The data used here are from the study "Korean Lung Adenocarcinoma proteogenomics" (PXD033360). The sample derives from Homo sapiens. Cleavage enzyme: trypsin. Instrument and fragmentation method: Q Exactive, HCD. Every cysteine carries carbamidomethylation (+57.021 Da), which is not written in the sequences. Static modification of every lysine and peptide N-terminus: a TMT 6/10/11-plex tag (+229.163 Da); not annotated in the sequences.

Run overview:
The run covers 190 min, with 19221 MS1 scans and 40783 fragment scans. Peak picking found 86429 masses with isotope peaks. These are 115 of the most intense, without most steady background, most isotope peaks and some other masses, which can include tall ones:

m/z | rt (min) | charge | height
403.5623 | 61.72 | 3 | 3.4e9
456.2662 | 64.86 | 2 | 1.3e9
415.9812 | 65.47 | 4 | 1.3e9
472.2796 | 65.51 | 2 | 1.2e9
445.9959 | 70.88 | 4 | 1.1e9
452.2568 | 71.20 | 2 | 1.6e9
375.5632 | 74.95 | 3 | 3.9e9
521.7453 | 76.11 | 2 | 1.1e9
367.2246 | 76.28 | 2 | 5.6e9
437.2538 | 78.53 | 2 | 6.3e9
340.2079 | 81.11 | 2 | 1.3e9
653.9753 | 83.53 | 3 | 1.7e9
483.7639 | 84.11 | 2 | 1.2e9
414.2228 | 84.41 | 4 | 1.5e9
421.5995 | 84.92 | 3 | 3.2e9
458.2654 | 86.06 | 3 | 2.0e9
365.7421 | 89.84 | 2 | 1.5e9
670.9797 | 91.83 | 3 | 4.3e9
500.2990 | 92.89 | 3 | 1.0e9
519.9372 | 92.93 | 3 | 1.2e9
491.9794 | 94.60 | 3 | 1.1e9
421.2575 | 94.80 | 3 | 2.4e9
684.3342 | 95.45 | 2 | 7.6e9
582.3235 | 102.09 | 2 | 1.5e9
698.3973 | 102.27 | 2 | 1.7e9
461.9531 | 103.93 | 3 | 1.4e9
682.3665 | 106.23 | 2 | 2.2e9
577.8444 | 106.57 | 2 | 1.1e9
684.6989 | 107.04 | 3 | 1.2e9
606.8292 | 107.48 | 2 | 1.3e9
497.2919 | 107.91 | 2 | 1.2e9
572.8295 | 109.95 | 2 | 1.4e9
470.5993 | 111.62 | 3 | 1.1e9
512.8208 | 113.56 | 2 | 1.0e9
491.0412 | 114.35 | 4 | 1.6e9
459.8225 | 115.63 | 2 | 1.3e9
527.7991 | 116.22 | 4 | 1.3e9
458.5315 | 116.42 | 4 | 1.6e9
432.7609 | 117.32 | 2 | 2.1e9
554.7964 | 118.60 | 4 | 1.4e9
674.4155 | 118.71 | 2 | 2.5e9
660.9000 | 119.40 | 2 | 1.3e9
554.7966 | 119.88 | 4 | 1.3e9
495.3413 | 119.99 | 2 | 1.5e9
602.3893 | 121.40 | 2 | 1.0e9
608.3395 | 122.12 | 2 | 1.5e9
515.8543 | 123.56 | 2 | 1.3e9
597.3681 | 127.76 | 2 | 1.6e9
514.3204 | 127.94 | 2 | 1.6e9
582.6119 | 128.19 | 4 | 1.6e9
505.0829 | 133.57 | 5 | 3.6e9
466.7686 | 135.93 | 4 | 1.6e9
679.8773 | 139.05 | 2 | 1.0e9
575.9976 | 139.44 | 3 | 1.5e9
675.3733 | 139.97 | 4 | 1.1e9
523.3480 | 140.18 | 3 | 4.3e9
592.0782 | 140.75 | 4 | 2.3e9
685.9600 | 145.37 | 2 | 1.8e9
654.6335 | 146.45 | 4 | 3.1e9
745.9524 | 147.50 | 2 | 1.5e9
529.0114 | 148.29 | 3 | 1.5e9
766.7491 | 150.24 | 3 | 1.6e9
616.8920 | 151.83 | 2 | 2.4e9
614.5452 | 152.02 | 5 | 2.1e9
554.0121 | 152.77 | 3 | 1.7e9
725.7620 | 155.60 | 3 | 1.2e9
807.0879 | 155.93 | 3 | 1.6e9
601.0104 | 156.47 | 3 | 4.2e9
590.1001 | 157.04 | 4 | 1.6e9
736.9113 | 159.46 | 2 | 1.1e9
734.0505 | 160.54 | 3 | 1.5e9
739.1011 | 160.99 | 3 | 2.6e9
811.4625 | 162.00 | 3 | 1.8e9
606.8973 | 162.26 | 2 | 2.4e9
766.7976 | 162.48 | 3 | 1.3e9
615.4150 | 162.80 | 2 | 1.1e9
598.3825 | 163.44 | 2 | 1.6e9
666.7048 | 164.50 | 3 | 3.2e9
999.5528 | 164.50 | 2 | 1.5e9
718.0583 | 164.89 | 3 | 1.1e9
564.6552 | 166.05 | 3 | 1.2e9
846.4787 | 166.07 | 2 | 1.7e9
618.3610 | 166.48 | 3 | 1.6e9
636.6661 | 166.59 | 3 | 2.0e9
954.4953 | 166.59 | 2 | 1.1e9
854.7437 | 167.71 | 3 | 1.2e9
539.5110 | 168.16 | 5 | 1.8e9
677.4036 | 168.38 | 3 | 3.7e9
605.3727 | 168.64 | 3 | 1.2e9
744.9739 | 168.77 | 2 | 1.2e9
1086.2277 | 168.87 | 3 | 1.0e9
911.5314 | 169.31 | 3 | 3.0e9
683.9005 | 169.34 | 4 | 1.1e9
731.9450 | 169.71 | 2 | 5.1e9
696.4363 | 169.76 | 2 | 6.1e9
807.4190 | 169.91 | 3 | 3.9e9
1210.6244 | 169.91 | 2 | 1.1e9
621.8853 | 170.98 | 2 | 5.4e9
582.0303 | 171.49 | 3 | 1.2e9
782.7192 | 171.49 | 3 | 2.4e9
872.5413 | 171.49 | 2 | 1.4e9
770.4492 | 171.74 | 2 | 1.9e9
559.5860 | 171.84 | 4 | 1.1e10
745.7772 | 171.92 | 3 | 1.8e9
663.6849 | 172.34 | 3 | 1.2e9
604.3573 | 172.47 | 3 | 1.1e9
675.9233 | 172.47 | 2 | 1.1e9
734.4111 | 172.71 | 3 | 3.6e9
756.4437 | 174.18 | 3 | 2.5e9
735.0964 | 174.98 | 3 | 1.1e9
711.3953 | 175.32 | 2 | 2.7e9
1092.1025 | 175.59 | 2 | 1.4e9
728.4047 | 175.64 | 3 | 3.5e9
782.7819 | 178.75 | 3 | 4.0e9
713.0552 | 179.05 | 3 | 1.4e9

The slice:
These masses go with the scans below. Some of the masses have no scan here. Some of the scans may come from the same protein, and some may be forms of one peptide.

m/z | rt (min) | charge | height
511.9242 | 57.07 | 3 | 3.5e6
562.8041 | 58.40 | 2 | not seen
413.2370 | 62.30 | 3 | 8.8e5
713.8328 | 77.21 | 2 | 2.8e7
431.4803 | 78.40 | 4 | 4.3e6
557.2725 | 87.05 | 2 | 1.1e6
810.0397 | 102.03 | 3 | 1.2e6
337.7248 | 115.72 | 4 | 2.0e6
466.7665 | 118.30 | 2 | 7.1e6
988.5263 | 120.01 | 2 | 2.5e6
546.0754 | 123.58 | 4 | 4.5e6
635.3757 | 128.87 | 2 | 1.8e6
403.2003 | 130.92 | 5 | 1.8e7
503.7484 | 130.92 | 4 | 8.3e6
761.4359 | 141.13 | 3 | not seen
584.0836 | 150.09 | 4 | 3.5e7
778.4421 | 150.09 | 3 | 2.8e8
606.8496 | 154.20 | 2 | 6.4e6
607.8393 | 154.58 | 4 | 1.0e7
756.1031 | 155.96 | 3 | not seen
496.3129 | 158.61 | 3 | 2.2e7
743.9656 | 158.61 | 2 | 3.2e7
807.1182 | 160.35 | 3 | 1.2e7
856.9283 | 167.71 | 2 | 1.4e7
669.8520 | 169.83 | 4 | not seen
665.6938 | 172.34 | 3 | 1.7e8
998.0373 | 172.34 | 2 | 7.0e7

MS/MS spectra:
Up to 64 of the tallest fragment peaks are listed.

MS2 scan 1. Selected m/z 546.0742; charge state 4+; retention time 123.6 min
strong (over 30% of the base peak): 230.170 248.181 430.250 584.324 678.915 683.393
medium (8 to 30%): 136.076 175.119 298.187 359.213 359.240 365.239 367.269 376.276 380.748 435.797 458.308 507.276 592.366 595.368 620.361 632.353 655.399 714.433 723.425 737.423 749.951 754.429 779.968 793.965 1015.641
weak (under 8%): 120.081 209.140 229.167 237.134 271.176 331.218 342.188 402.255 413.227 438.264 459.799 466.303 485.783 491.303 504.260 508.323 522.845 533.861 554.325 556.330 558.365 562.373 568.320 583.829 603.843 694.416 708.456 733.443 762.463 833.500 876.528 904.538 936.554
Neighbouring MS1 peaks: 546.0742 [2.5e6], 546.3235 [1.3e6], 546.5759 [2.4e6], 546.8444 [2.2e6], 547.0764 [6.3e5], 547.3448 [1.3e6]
Annotated peaks: 175.119 is y1 | 209.140 is internal-HV-CO | 230.170 is tag ion | 237.134 is internal-HV | 271.176 is y2-NH3 | 298.187 is y5++ | 331.218 is a1 | 342.188 is internal-GGAR | 359.213 is b1 | 359.240 is y3 | 402.255 is a2 | 430.250 is b2 | 458.308 is y4 | 459.799 is y8++ | 508.323 is y9++ | 556.330 is a4 | 583.829 is b11++ | 584.324 is b4 | 595.368 is y5 | 632.353 is b12++ | 655.399 is a5 | 678.915 is y13++ | 683.393 is b5 | 708.456 is y6 | 714.433 is y14++ | 737.423 is b14++ | 749.951 is y15++ | 754.429 is b6 | 793.965 is b15++ | 876.528 is y18++ | 1015.641 is y9
Leading candidate: EAPGVAAGGARPPLLHVAIR
Match confidence: 0.99
Source protein: Leucine-zipper-like transcriptional regulator 1 (LZTR1, Q8N653)

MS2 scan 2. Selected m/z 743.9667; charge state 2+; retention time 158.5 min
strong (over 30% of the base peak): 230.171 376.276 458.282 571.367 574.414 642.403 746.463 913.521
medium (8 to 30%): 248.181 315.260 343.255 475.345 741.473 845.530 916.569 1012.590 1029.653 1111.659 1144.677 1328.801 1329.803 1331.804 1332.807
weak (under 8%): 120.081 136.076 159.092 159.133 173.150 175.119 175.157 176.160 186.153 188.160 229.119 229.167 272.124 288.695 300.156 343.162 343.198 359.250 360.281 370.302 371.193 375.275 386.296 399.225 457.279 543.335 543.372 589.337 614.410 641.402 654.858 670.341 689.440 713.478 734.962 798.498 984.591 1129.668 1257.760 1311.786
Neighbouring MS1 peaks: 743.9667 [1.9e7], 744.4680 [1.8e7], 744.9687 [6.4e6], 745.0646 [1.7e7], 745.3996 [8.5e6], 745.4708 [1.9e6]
Annotated peaks: 229.119 is internal-DL | 230.171 is tag ion | 272.124 is internal-VGD | 300.156 is internal-DLA | 315.260 is a1 | 343.162 is internal-AVGD | 343.255 is b1 | 359.250 is y1-NH3 | 371.193 is internal-VGDV | 376.276 is y1 | 399.225 is internal-DLAV | 458.282 is b2 | 475.345 is y2 | 543.372 is a3 | 571.367 is b3 | 574.414 is y3 | 614.410 is a4 | 642.403 is b4 | 689.440 is y4 | 713.478 is a5 | 734.962 is precursor-H2O++ | 741.473 is b5 | 746.463 is y5 | 798.498 is b6 | 845.530 is y6 | 913.521 is b7 | 916.569 is y7 | 984.591 is a8 | 1012.590 is b8 | 1029.653 is y8 | 1111.659 is b9 | 1144.677 is y9
Leading candidate: IDLAVGDVVK
Match confidence: 0.99
Source protein: Fermitin family homolog 3 (FERMT3, Q86UX7)

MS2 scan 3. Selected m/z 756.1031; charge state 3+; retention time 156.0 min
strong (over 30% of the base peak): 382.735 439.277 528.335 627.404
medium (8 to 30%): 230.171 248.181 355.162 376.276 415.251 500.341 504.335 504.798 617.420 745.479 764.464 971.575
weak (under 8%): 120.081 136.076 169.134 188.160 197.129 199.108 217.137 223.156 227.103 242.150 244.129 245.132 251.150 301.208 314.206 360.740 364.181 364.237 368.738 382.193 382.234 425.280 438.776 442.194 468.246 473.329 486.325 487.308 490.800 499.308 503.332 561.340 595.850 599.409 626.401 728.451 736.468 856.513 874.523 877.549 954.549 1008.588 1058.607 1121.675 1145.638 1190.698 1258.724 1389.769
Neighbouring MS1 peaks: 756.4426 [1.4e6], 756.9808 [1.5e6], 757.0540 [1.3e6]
Annotated peaks: 199.108 is internal-PE-CO | 217.137 is internal-LM-CO | 223.156 is internal-HL-CO | 227.103 is internal-PE | 230.171 is tag ion | 242.150 is internal-QI | 245.132 is internal-LM | 251.150 is internal-HL | 301.208 is b1 | 355.162 is internal-PEQ | 376.276 is y1 | 382.193 is internal-HLM | 382.735 is b5++ | 415.251 is b2 | 439.277 is b6++ | 442.194 is internal-SPEQ | 468.246 is internal-PEQI | 486.325 is y2-H2O | 487.308 is y2-NH3 | 500.341 is a3 | 504.335 is y2 | 504.798 is b7++ | 528.335 is b3 | 561.340 is b8++ | 595.850 is b9-H2O++ | 599.409 is y3-H2O | 617.420 is y3 | 627.404 is b4 | 728.451 is y4-NH3 | 736.468 is a5 | 745.479 is y4 | 764.464 is b5 | 856.513 is y5-H2O | 874.523 is y5 | 877.549 is b6 | 954.549 is y6-NH3 | 971.575 is y6 | 1008.588 is b7 | 1058.607 is y7 | 1121.675 is b8 | 1145.638 is y8 | 1190.698 is b9-H2O | 1258.724 is y9 | 1389.769 is y10
Leading candidate: ANIVHLMLSSPEQIQK
Match confidence: 0.99
Source protein: Exportin-2 (CSE1L, P55060)

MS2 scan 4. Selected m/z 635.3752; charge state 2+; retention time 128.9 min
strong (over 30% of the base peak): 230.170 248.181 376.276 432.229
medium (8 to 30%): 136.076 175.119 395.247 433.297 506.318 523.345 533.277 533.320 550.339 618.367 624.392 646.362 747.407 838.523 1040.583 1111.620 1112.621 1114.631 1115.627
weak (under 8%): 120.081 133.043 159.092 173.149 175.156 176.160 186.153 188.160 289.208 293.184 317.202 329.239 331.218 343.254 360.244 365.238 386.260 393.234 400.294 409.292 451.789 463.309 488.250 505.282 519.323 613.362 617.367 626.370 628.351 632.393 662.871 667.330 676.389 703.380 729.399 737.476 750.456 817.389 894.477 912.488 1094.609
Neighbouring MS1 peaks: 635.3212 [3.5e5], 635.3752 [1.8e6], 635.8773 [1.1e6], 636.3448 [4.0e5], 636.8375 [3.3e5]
Annotated peaks: 120.081 is immonium F | 230.170 is tag ion | 289.208 is a1 | 317.202 is b1 | 376.276 is y1 | 432.229 is b2 | 505.282 is a3 | 506.318 is y2-NH3 | 523.345 is y2 | 533.277 is b3 | 618.367 is a4 | 624.392 is y3 | 626.370 is precursor-H2O++ | 628.351 is b4-H2O | 646.362 is b4 | 729.399 is b5-H2O | 737.476 is y4 | 747.407 is b5 | 838.523 is y5 | 894.477 is b6
Leading candidate: SDTITFK
Match confidence: 0.99
Source protein: Carnitine O-palmitoyltransferase 2, mitochondrial (CPT2, P23786)

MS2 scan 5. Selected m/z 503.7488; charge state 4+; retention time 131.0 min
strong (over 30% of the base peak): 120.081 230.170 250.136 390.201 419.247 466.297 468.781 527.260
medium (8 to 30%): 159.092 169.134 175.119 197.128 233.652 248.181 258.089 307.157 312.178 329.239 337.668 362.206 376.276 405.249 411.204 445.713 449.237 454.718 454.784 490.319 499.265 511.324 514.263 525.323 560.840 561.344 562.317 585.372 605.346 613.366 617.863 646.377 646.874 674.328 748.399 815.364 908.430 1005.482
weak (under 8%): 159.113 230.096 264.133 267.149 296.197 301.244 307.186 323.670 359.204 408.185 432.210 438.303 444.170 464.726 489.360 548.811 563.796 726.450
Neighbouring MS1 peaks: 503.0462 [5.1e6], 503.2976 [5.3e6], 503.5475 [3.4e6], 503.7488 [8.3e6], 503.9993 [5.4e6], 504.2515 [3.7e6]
Annotated peaks: 120.081 is immonium F | 159.092 is immonium W | 169.134 is internal-VP-CO | 175.119 is y1 | 197.128 is internal-VP | 230.096 is internal-PC-CO | 230.170 is tag ion | 250.136 is y5+++ | 258.089 is internal-PC | 264.133 is b2++ | 312.178 is y2 | 337.668 is b3++ | 362.206 is a1 | 390.201 is b1 | 411.204 is b4++ | 432.210 is y3-NH3 | 444.170 is internal-PCW | 445.713 is b5-H2O++ | 449.237 is y3 | 454.718 is b5++ | 499.265 is a2 | 527.260 is b2 | 562.317 is y4 | 674.328 is b3 | 748.399 is y5 | 908.430 is b5 | 1005.482 is y7
Leading candidate: CHFFSVPCWLHHR
Match confidence: 0.99
Source protein: Napsin-A (NAPSA, O96009)

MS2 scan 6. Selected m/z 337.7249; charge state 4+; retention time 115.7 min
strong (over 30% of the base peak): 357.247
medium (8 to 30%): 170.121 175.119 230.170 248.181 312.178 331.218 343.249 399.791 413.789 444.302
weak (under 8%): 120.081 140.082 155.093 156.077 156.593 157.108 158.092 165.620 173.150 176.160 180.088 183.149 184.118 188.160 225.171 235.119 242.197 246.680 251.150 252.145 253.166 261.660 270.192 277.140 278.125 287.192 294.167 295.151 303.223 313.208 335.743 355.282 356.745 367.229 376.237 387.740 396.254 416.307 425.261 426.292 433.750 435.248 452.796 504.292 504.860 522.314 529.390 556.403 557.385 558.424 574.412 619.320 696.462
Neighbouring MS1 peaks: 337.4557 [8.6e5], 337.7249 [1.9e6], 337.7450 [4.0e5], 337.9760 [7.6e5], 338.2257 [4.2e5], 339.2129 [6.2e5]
Annotated peaks: 156.593 is y2++ | 157.108 is y1-H2O | 158.092 is y1-NH3 | 175.119 is y1 | 230.170 is tag ion | 242.197 is internal-IR-CO | 251.150 is internal-LH | 261.660 is y4++ | 270.192 is internal-IR | 294.167 is y2-H2O | 295.151 is y2-NH3 | 303.223 is a1 | 312.178 is y2 | 331.218 is b1 | 357.247 is b4++ | 387.740 is y6-NH3++ | 396.254 is y6++ | 413.789 is b5++ | 416.307 is a2 | 425.261 is y3 | 426.292 is b2-H2O | 444.302 is b2 | 452.796 is y7++ | 522.314 is y4 | 529.390 is a3 | 557.385 is b3 | 696.462 is b4-NH3
Leading candidate: TLIRIPLHR
Match confidence: 0.99
Source protein: Napsin-A (NAPSA, O96009)

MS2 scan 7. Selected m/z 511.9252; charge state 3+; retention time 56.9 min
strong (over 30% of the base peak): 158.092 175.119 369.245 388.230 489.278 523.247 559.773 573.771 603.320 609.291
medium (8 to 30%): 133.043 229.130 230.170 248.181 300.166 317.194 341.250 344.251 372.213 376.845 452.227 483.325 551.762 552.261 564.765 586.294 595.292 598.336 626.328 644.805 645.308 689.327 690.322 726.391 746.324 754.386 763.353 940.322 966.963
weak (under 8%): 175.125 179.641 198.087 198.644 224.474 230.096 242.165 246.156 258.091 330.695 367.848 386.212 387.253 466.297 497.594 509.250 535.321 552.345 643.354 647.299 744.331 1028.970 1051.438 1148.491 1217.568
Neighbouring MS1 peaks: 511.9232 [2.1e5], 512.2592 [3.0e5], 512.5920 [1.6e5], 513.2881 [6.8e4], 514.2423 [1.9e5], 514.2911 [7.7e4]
Annotated peaks: 133.043 is immonium C(cam) | 158.092 is y1-NH3 | 175.119 is y1 | 229.130 is y2-NH3 | 230.096 is internal-PC-CO | 230.170 is tag ion | 242.165 is b2++ | 246.156 is y2 | 258.091 is internal-PC | 300.166 is y3-NH3 | 317.194 is y3 | 386.212 is b4++ | 388.230 is y4 | 466.297 is b2-NH3 | 483.325 is b2 | 489.278 is y5 | 523.247 is b6++ | 564.765 is b7-H2O++ | 573.771 is b7++ | 586.294 is y6-NH3 | 603.320 is y6 | 609.291 is b8++ | 626.328 is b3-NH3 | 643.354 is b3 | 644.805 is b9++ | 645.308 is b9++ 13C | 746.324 is y7-NH3 | 754.386 is b4-NH3 | 763.353 is y7 | 1051.438 is y9 | 1148.491 is y10 | 1217.568 is b8
Leading candidate: RPCQCNTAAAR
Match confidence: 0.99
Source protein: Scavenger receptor class F member 1 (SCARF1, Q14162)

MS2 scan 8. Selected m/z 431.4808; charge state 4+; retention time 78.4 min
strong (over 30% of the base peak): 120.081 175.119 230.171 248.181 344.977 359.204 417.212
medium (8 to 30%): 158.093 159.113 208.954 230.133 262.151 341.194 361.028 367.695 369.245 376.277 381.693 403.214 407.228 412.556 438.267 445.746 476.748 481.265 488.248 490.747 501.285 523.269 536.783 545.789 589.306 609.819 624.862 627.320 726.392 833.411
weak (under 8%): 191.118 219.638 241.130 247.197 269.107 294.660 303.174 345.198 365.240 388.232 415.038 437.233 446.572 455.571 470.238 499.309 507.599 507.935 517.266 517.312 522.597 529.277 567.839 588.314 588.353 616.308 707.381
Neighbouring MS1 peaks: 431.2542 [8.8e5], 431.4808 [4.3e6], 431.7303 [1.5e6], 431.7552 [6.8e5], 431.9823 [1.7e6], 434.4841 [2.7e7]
Annotated peaks: 120.081 is immonium F | 158.093 is y1-NH3 | 175.119 is y1 | 230.171 is tag ion | 262.151 is y2 | 341.194 is y3-H2O | 359.204 is y3 | 381.693 is b4++ | 412.556 is b8+++ | 417.212 is b5++ | 437.233 is y7-NH3++ | 445.746 is y7++ | 455.571 is b9+++ | 470.238 is y4-H2O | 481.265 is y8++ | 488.248 is y4 | 490.747 is b6++ | 529.277 is b2-NH3 | 536.783 is y9-H2O++ | 545.789 is y9++ | 589.306 is y10++ | 609.819 is b8-NH3++ | 616.308 is b3-NH3 | 627.320 is y5-NH3 | 726.392 is y6-NH3 | 833.411 is b5
Leading candidate: RCSEAFVREPSR
Match confidence: 0.90
Source protein: Carnitine O-palmitoyltransferase 2, mitochondrial (CPT2, P23786)

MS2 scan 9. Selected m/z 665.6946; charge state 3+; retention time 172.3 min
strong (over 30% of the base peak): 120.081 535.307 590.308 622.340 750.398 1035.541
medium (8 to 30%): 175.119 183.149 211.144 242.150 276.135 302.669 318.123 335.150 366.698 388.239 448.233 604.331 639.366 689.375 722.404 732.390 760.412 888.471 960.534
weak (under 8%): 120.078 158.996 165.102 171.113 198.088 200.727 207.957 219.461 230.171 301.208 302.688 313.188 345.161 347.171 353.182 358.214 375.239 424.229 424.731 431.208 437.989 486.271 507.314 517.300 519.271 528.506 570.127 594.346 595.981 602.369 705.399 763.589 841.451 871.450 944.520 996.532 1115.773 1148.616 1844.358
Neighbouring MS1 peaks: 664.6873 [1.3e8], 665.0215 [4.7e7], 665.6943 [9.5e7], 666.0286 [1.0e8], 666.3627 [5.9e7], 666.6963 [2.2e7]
Annotated peaks: 120.081 is immonium F | 171.113 is internal-AV | 175.119 is y1 | 183.149 is internal-PL-CO | 211.144 is internal-PL | 230.171 is tag ion | 242.150 is internal-AVA | 276.135 is internal-FQ | 301.208 is b1 | 313.188 is internal-AVAA | 318.123 is y2-NH3 | 335.150 is y2 | 345.161 is internal-AIC | 347.171 is internal-FQA | 358.214 is internal-PLF | 388.239 is b2 | 431.208 is y3-NH3 | 448.233 is y3 | 486.271 is internal-QPLF | 507.314 is a3 | 517.300 is b3-H2O | 519.271 is y4 | 535.307 is b3 | 590.308 is y5 | 594.346 is a4 | 604.331 is b4-H2O | 622.340 is b4 | 689.375 is y6 | 722.404 is a5 | 732.390 is b5-H2O | 750.398 is b5 | 760.412 is y7 | 871.450 is y8-NH3 | 888.471 is y8 | 960.534 is b7 | 1035.541 is y9 | 1148.616 is y10
Leading candidate: ASFSQPLFQAVAAICR
Match confidence: 0.99
Source protein: Fermitin family homolog 3 (FERMT3, Q86UX7)

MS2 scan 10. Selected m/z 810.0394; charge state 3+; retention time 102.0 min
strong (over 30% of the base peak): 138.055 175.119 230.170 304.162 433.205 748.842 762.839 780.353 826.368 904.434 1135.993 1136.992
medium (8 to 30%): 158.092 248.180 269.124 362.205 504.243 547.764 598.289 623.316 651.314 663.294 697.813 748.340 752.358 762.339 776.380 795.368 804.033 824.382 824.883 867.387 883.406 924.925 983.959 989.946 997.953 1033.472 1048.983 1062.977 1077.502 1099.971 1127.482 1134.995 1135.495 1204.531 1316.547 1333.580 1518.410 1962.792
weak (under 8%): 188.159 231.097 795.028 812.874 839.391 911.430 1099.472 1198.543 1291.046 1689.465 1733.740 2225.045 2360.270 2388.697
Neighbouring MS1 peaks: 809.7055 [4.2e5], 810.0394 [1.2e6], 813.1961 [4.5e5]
Annotated peaks: 158.092 is y1-NH3 | 175.119 is y1 | 230.170 is tag ion | 231.097 is internal-TE | 304.162 is y2 | 362.205 is a1 | 433.205 is y3 | 504.243 is b2 | 547.764 is b7++ | 623.316 is a3 | 651.314 is b3 | 663.294 is y5 | 697.813 is b10++ | 752.358 is a4 | 762.339 is b11++ | 762.839 is b11++ 13C | 776.380 is y6 | 780.353 is b4 | 804.033 is precursor-NH3+++ | 824.382 is y14++ | 824.883 is y14++ 13C | 826.368 is b12++ | 839.391 is a5 | 867.387 is b5 | 904.434 is y7 | 924.925 is b14-NH3++ | 997.953 is b15++ | 1033.472 is y8 | 1077.502 is b7-NH3 | 1204.531 is y10 | 1316.547 is y11-NH3 | 1333.580 is y11
Leading candidate: CNFESAREGNEQLTEEER selected as M+1
Match confidence: 0.99
Source protein: ATPase family gene 2 protein homolog A (AFG2A, Q8NB90)

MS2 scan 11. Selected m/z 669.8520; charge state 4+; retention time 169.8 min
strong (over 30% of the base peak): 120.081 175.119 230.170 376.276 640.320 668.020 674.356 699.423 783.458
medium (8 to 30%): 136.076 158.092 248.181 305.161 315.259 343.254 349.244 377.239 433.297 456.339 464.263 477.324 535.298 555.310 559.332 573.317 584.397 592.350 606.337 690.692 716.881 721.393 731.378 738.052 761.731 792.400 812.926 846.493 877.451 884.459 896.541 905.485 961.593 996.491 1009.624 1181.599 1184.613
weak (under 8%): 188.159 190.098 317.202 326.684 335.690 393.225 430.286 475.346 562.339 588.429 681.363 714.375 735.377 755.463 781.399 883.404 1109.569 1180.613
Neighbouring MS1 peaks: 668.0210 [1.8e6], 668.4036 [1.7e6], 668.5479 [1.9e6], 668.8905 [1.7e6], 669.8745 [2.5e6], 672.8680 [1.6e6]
Annotated peaks: 120.081 is immonium F | 158.092 is y1-NH3 | 175.119 is y1 | 230.170 is tag ion | 305.161 is y2-NH3 | 317.202 is b1 | 393.225 is y3 | 430.286 is b2 | 464.263 is y4 | 535.298 is y5 | 559.332 is b3 | 606.337 is y6 | 668.020 is y18+++ | 674.356 is b4 | 690.692 is b16+++ | 714.375 is b17+++ | 716.881 is y13++ | 731.378 is b5 | 735.377 is y7 | 738.052 is b18+++ | 761.731 is b19+++ | 781.399 is y14++ | 792.400 is y8 | 812.926 is b12-NH3++ | 877.451 is b13-NH3++ | 905.485 is y9
Leading candidate: SLEDGLNRELREELGEAAAAFR selected as M+1
Match confidence: 0.55
Lower-ranked matches: SLEDGLN[Deamidated]RELREELGEAAAAFR (0.45)
The extra dalton could be deamidation or an isotope peak.
Source protein: U8 snoRNA-decapping enzyme (NUDT16, Q96DE0)

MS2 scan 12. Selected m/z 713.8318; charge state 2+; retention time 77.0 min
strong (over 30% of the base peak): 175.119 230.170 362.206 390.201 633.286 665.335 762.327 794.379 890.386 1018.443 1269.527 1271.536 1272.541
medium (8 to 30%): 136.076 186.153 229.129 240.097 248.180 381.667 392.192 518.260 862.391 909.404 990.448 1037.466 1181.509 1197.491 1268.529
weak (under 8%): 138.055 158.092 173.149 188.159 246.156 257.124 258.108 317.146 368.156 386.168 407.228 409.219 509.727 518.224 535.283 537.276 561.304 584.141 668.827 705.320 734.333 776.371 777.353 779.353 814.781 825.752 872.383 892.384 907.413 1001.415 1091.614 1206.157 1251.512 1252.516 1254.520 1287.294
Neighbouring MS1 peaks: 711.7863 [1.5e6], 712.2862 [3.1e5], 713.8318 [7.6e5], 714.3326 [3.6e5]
Annotated peaks: 136.076 is immonium Y | 158.092 is y1-NH3 | 175.119 is y1 | 229.129 is y2-NH3 | 230.170 is tag ion | 240.097 is internal-EQ-H2O | 246.156 is y2 | 257.124 is internal-QQ | 258.108 is internal-EQ | 362.206 is a1 | 368.156 is internal-EQQ-H2O | 386.168 is internal-EQQ | 390.201 is b1 | 392.192 is y3-NH3 | 409.219 is y3 | 518.260 is b2 | 537.276 is y4 | 633.286 is b3 | 665.335 is y5 | 705.320 is precursor-NH3++ | 734.333 is a4 | 762.327 is b4 | 776.371 is y6-H2O | 777.353 is y6-NH3 | 794.379 is y6 | 862.391 is a5 | 872.383 is b5-H2O | 890.386 is b5 | 892.384 is y7-NH3 | 909.404 is y7 | 990.448 is a6 | 1001.415 is b6-NH3 | 1018.443 is b6 | 1037.466 is y8 | 1181.509 is b7
Leading candidate: CQDEQQYAR
Match confidence: 0.99
Source protein: Fermitin family homolog 3 (FERMT3, Q86UX7)

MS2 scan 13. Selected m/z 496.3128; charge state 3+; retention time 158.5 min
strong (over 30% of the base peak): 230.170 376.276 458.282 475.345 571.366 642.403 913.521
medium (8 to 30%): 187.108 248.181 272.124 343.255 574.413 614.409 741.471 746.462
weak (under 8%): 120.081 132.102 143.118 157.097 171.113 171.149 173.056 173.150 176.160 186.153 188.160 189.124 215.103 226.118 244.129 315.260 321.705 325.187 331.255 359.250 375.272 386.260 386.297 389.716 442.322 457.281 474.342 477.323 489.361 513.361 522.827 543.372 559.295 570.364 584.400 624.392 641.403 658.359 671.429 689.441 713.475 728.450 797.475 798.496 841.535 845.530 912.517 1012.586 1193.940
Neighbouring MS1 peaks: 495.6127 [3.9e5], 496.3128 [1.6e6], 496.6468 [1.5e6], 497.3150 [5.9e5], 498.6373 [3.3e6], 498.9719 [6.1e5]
Same neutral mass as scan 2, at another charge and at about the same time. Shared peaks include that scan's b7, b8, y1, y2, y3, y4, y5 and y6.
Annotated peaks: 143.118 is internal-AV-CO | 157.097 is internal-VG | 171.113 is internal-AV | 173.056 is internal-GD | 187.108 is internal-DV-CO | 215.103 is internal-DV | 230.170 is tag ion | 272.124 is internal-VGD | 315.260 is a1 | 343.255 is b1 | 359.250 is y1-NH3 | 376.276 is y1 | 458.282 is b2 | 475.345 is y2 | 543.372 is a3 | 571.366 is b3 | 574.413 is y3 | 614.409 is a4 | 624.392 is b4-H2O | 642.403 is b4 | 671.429 is y4-H2O | 689.441 is y4 | 713.475 is a5 | 728.450 is y5-H2O | 741.471 is b5 | 746.462 is y5 | 798.496 is b6 | 845.530 is y6 | 913.521 is b7 | 1012.586 is b8
Leading candidate: IDLAVGDVVK
Match confidence: 0.99
Source protein: Fermitin family homolog 3 (FERMT3, Q86UX7)

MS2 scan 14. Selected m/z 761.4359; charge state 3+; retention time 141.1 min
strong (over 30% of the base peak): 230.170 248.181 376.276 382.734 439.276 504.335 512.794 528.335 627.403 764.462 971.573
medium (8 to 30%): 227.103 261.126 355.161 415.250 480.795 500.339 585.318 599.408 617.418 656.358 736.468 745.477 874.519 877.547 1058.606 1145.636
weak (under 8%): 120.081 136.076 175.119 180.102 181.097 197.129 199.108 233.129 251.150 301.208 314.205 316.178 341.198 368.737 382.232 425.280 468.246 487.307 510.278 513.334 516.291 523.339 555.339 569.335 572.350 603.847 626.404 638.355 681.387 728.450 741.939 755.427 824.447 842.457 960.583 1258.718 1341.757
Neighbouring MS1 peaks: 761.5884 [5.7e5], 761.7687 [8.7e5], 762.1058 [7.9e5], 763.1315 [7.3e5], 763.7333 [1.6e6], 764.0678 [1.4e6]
Compared with scan 3, this peptide measures about 16.00 Da heavier. The peaks in common include scan 3's y2, y3, y4, y5, y6, y7, y8 and y9. Moved by the same mass, divided by the ion's charge: scan 3's b7++ to 512.794, b8++ to 569.335.
Annotated peaks: 199.108 is internal-PE-CO | 227.103 is internal-PE | 230.170 is tag ion | 251.150 is internal-HL | 261.126 is internal-LM[Oxidation] | 301.208 is b1 | 355.161 is internal-PEQ | 376.276 is y1 | 382.734 is b5++ | 415.250 is b2 | 439.276 is b6++ | 468.246 is internal-PEQI | 487.307 is y2-NH3 | 500.339 is a3 | 504.335 is y2 | 512.794 is b7++ | 528.335 is b3 | 569.335 is b8++ | 599.408 is y3-H2O | 603.847 is b9-H2O++ | 617.418 is y3 | 627.403 is b4 | 728.450 is y4-NH3 | 736.468 is a5 | 745.477 is y4 | 755.427 is precursor-H2O+++ | 764.462 is b5 | 824.447 is b13-H2O++ | 874.519 is y5 | 877.547 is b6 | 960.583 is b7-CH4SO | 971.573 is y6 | 1058.606 is y7 | 1145.636 is y8 | 1258.718 is y9 | 1341.757 is y10-CH4SO
Leading candidate: ANIVHLM[Oxidation]LSSPEQIQK
Match confidence: 0.99
Source protein: Exportin-2 (CSE1L, P55060)

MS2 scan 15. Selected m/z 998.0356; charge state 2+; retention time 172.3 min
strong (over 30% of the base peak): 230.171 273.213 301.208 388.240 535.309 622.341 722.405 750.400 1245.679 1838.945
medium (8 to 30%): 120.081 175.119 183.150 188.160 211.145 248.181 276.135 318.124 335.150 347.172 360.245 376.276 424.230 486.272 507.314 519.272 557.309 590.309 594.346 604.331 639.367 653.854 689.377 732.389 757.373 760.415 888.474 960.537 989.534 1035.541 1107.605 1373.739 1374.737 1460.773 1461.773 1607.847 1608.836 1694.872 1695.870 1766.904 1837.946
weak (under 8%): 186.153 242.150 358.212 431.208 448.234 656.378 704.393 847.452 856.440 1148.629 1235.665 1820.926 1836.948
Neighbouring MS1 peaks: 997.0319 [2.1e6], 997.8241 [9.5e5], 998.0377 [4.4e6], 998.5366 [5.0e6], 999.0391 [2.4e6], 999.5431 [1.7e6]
The same neutral mass as scan 9, at another charge and at about the same time. Shared peaks include that scan's y3, y4, y5, y6, y7, y8, y9 and y10.
Annotated peaks: 120.081 is immonium F | 175.119 is y1 | 183.150 is internal-PL-CO | 211.145 is internal-PL | 230.171 is tag ion | 242.150 is internal-AVA | 273.213 is a1 | 276.135 is internal-FQ | 301.208 is b1 | 318.124 is y2-NH3 | 335.150 is y2 | 347.172 is internal-FQA | 358.212 is internal-PLF | 360.245 is a2 | 388.240 is b2 | 431.208 is y3-NH3 | 448.234 is y3 | 486.272 is internal-QPLF | 507.314 is a3 | 519.272 is y4 | 535.309 is b3 | 557.309 is internal-PLFQA | 590.309 is y5 | 594.346 is a4 | 604.331 is b4-H2O | 622.341 is b4 | 656.378 is internal-PLFQAV | 689.377 is y6 | 722.405 is a5 | 732.389 is b5-H2O | 750.400 is b5 | 760.415 is y7 | 847.452 is b6 | 888.474 is y8 | 960.537 is b7 | 989.534 is precursor-NH3++ | 1035.541 is y9 | 1107.605 is b8 | 1148.629 is y10 | 1235.665 is b9 | 1245.679 is y11 | 1373.739 is y12 | 1374.737 is y12 13C | 1460.773 is y13 | 1461.773 is y13 13C | 1607.847 is y14 | 1608.836 is y14 13C | 1694.872 is y15 | 1695.870 is y15 13C
Leading candidate: ASFSQPLFQAVAAICR
Match confidence: 0.99
Source protein: Fermitin family homolog 3 (FERMT3, Q86UX7)

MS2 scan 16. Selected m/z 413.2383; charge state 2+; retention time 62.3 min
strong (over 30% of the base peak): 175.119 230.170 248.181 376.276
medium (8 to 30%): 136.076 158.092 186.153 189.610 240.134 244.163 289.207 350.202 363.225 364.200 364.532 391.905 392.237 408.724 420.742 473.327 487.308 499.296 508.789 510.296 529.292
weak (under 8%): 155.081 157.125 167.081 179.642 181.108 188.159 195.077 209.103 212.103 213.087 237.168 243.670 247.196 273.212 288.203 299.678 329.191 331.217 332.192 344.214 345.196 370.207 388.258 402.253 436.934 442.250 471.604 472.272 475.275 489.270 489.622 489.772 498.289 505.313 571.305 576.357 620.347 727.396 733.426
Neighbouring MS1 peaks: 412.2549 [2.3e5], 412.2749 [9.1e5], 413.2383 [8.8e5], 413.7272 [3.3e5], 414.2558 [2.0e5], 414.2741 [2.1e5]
Annotated peaks: none
Leading candidate: no peptide assigned

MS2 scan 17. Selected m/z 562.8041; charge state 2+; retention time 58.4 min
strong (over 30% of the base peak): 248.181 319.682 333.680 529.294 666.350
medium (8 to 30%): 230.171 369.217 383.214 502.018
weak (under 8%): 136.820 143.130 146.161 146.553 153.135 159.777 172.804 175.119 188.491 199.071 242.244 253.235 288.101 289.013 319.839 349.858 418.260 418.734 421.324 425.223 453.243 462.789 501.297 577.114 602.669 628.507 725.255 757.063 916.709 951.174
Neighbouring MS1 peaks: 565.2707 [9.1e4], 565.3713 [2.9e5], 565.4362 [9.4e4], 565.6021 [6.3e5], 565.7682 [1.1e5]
Annotated peaks: none
Leading candidate: not identified

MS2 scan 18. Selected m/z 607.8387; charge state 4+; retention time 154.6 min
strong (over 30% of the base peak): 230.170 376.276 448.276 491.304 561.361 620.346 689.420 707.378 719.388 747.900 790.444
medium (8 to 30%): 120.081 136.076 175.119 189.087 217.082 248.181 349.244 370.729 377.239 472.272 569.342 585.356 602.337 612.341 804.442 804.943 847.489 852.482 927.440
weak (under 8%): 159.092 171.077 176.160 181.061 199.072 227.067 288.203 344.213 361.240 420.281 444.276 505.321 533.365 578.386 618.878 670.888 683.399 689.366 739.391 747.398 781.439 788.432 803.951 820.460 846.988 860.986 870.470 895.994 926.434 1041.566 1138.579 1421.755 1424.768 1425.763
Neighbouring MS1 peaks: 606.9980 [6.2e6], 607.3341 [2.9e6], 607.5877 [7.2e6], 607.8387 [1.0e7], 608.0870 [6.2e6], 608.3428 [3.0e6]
Annotated peaks: 120.081 is immonium F | 136.076 is immonium Y | 189.087 is internal-SE-CO | 199.072 is internal-SE-H2O | 217.082 is internal-SE | 230.170 is tag ion | 349.244 is a1 | 376.276 is y1 | 377.239 is b1 | 420.281 is a2 | 448.276 is b2 | 491.304 is y2 | 533.365 is a3 | 561.361 is b3 | 602.337 is y3-H2O | 612.341 is b9++ | 620.346 is y3 | 689.366 is y4-H2O | 689.420 is b4 | 707.378 is y4 | 719.388 is b11++ | 739.391 is b12-NH3++ | 747.900 is b12++ | 788.432 is y13++ | 804.442 is b13++ | 804.943 is b13++ 13C | 820.460 is y5 | 852.482 is b5 | 860.986 is b14++ | 895.994 is b15-NH3++
Leading candidate: FAIQYGTGRVDGILSEDK selected as M+1
Match confidence: 0.99
Source protein: Napsin-A (NAPSA, O96009)

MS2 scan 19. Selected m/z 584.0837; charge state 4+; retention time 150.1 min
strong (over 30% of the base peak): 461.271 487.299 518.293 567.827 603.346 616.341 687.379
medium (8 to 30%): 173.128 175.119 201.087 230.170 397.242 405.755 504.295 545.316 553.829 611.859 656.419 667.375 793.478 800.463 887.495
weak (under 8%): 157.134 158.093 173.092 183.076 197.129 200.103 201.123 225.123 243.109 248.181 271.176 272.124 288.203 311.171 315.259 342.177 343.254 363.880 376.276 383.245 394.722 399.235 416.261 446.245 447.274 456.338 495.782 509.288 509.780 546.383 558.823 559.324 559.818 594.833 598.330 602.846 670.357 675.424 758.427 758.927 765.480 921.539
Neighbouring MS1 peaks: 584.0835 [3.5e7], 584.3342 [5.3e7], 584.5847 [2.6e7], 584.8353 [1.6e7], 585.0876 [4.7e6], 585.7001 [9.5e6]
Annotated peaks: 158.093 is y1-NH3 | 173.092 is internal-EA-CO | 173.128 is internal-LS-CO | 175.119 is y1 | 183.076 is internal-EA-H2O | 200.103 is internal-AQ | 201.087 is internal-EA | 201.123 is internal-LS | 230.170 is tag ion | 243.109 is internal-QN | 271.176 is y2-NH3 | 272.124 is internal-AEA | 288.203 is y2 | 315.259 is a1 | 342.177 is internal-QNV | 343.254 is b1 | 397.242 is b5++ | 399.235 is y3-NH3 | 416.261 is y3 | 456.338 is b2 | 461.271 is b6++ | 487.299 is y4 | 509.288 is b7-H2O++ | 509.780 is b7-NH3++ | 518.293 is b7++ | 558.823 is b8-H2O++ | 559.324 is b8-H2O++ 13C | 567.827 is b8++ | 594.833 is b9-NH3++ | 598.330 is y5-H2O | 603.346 is b9++ | 616.341 is y5 | 656.419 is b4 | 667.375 is b10++ | 670.357 is y6-NH3 | 687.379 is y6 | 758.427 is b12-H2O++ | 758.927 is b12-NH3++ | 765.480 is a5 | 793.478 is b5 | 800.463 is y7 | 887.495 is y8 | 921.539 is b6
Leading candidate: ILEAHQNVAQLSLAEAQLR
Match confidence: 0.99
Source protein: Fermitin family homolog 3 (FERMT3, Q86UX7)

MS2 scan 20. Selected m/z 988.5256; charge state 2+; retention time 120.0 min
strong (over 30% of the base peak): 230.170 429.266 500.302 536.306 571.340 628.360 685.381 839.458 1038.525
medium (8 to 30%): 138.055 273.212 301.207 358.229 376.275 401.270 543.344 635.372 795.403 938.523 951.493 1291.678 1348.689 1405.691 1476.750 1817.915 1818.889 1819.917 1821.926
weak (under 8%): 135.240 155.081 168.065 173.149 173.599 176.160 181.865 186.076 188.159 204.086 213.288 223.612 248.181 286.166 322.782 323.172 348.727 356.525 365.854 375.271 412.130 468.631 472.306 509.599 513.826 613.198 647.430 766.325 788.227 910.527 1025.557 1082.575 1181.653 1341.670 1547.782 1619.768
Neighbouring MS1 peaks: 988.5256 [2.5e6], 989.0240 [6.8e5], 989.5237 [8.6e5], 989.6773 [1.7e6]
Annotated peaks: 155.081 is internal-GP | 230.170 is tag ion | 273.212 is a1 | 301.207 is b1 | 358.229 is b2 | 376.275 is y1 | 401.270 is a3 | 429.266 is b3 | 472.306 is a4 | 500.302 is b4 | 536.306 is y2 | 543.344 is a5 | 571.340 is b5 | 628.360 is b6 | 635.372 is y3 | 685.381 is b7 | 795.403 is y4 | 839.458 is b9 | 910.527 is a10 | 938.523 is b10 | 951.493 is y6 | 1025.557 is b11 | 1038.525 is y7 | 1082.575 is b12 | 1181.653 is b13 | 1291.678 is y10 | 1341.670 is b14 | 1348.689 is y11 | 1476.750 is y13 | 1547.782 is y14
Leading candidate: AGAAAGGPGVSGVCVCK
Match confidence: 0.99
Source protein: Insulin-like growth factor-binding protein 7 (IGFBP7, Q16270)

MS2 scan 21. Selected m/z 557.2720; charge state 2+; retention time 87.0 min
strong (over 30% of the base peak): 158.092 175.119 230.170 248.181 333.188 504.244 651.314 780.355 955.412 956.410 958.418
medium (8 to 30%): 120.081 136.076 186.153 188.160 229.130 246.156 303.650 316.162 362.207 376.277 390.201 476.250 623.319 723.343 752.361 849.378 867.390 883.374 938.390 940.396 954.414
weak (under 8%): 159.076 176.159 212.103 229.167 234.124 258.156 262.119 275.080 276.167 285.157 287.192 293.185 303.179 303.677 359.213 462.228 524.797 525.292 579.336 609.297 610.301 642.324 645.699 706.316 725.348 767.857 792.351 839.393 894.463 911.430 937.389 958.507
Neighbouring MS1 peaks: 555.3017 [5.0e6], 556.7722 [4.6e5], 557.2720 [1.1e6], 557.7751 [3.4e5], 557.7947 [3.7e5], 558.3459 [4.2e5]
Annotated peaks: 120.081 is immonium F | 158.092 is y1-NH3 | 159.076 is internal-SA | 175.119 is y1 | 229.130 is y2-NH3 | 230.170 is tag ion | 234.124 is internal-NF-CO | 246.156 is y2 | 262.119 is internal-NF | 316.162 is y3-NH3 | 333.188 is y3 | 362.207 is a1 | 390.201 is b1 | 462.228 is y4 | 476.250 is a2 | 504.244 is b2 | 609.297 is y5 | 610.301 is y5 13C | 623.319 is a3 | 651.314 is b3 | 706.316 is y6-NH3 | 723.343 is y6 | 752.361 is a4 | 780.355 is b4 | 839.393 is a5 | 849.378 is b5-H2O | 867.390 is b5
Leading candidate: CNFESAR selected as M+1
Match confidence: 0.99
Source protein: ATPase family gene 2 protein homolog A (AFG2A, Q8NB90)

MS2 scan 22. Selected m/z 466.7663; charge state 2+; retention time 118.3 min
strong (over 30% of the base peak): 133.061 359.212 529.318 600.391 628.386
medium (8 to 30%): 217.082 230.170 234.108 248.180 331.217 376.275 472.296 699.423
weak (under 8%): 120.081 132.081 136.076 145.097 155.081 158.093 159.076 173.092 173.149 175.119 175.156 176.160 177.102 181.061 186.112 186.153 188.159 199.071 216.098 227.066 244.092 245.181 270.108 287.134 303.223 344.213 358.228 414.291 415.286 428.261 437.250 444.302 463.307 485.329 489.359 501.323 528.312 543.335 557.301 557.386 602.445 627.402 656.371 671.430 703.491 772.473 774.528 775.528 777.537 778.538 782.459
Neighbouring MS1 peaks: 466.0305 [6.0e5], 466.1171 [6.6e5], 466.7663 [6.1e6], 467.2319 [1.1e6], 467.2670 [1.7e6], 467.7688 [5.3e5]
Annotated peaks: 133.061 is y1 | 145.097 is internal-AT-CO | 155.081 is internal-AT-H2O | 173.092 is internal-AT | 216.098 is y2-H2O | 217.082 is y2-NH3 | 230.170 is tag ion | 234.108 is y2 | 287.134 is y3-H2O | 331.217 is a1 | 359.212 is b1 | 444.302 is a2 | 472.296 is b2 | 501.323 is a3 | 529.318 is b3 | 600.391 is a4 | 628.386 is b4 | 671.430 is a5 | 699.423 is b5 | 782.459 is b6-H2O
Leading candidate: ELGVATN
Match confidence: 0.99
Source protein: Bifunctional methylenetetrahydrofolate dehydrogenase/cyclohydrolase, mitochondrial (MTHFD2, P13995)

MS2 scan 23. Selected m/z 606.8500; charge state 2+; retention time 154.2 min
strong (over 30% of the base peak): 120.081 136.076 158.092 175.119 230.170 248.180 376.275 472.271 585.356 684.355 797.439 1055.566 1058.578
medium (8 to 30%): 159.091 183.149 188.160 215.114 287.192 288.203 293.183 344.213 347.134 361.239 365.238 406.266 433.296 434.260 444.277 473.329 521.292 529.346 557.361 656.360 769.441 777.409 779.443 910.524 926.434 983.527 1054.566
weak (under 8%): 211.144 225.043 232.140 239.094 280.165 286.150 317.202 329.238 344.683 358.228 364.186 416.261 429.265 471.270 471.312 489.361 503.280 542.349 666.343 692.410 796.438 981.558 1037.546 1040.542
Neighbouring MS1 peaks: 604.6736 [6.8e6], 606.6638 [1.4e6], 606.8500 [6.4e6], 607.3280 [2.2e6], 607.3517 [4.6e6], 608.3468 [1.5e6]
Annotated peaks: 120.081 is immonium F | 136.076 is immonium Y | 158.092 is y1-NH3 | 175.119 is y1 | 215.114 is y2-NH3 | 230.170 is tag ion | 232.140 is y2 | 286.150 is y3-NH3 | 287.192 is b1 | 364.186 is internal-SYL | 406.266 is a2 | 416.261 is y4 | 434.260 is b2 | 503.280 is b3-H2O | 521.292 is b3 | 529.346 is y5 | 656.360 is a4 | 666.343 is b4-H2O | 684.355 is b4 | 692.410 is y6 | 769.441 is a5 | 779.443 is y7 | 797.439 is b5 | 910.524 is b6 | 981.558 is b7
Leading candidate: GFSYLLAGR
Match confidence: 0.99
Source protein: Peroxisomal membrane protein PEX16 (PEX16, Q9Y5Y5)

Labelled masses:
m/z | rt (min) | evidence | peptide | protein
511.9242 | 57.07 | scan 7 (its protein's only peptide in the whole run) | RPCQCNTAAAR | SCARF1 (rests on one peptide)
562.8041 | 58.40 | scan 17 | unknown | -
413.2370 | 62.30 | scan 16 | unknown | -
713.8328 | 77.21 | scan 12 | CQDEQQYAR | FERMT3
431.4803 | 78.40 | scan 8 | RCSEAFVREPSR | CPT2
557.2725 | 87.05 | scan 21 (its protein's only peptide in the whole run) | CNFESAR selected as M+1 | AFG2A (rests on one peptide)
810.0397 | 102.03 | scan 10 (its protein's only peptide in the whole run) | CNFESAREGNEQLTEEER selected as M+1 | AFG2A (rests on one peptide)
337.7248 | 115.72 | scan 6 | TLIRIPLHR | NAPSA
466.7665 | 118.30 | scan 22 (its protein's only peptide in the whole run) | ELGVATN | MTHFD2 (rests on one peptide)
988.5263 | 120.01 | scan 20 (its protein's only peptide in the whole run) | AGAAAGGPGVSGVCVCK | IGFBP7 (rests on one peptide)
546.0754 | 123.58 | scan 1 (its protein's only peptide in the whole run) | EAPGVAAGGARPPLLHVAIR | LZTR1 (rests on one peptide)
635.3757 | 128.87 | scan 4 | SDTITFK | CPT2
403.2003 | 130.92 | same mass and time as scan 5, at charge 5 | CHFFSVPCWLHHR | NAPSA
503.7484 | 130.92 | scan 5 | CHFFSVPCWLHHR | NAPSA
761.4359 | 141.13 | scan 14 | ANIVHLM[Oxidation]LSSPEQIQK | CSE1L
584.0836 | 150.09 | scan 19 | ILEAHQNVAQLSLAEAQLR | FERMT3
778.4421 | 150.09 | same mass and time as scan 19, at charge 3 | ILEAHQNVAQLSLAEAQLR | FERMT3
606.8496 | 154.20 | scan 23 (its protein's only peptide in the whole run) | GFSYLLAGR | PEX16 (rests on one peptide)
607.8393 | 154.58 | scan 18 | FAIQYGTGRVDGILSEDK selected as M+1 | NAPSA
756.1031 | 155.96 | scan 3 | ANIVHLMLSSPEQIQK | CSE1L
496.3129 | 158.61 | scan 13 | IDLAVGDVVK | FERMT3
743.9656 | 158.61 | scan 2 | IDLAVGDVVK | FERMT3
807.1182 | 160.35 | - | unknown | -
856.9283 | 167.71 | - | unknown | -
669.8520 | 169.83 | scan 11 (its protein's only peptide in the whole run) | SLEDGLNRELREELGEAAAAFR selected as M+1 (uncertain) | NUDT16 (rests on one peptide)
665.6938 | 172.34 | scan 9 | ASFSQPLFQAVAAICR | FERMT3
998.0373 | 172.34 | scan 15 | ASFSQPLFQAVAAICR | FERMT3

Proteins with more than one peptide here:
- Scans 2, 9, 12, 13, 15 and 19: 4 peptides of Fermitin family homolog 3 (FERMT3, Q86UX7). These scans cover residues 114-129, 439-447, 524-542 and 581-590 of its 667 residues.
- Scans 4 and 8: 2 peptides of Carnitine O-palmitoyltransferase 2, mitochondrial (CPT2, P23786). These scans cover residues 183-189 and 511-522 of its 658 residues.
- Scans 5, 6 and 18: 3 peptides of Napsin-A (NAPSA, O96009). These scans cover residues 25-33, 109-121 and 137-154 of its 420 residues.
- Scans 10 and 21: 2 peptides of ATPase family gene 2 protein homolog A (AFG2A, Q8NB90). These scans cover residues 291-308 of its 893 residues.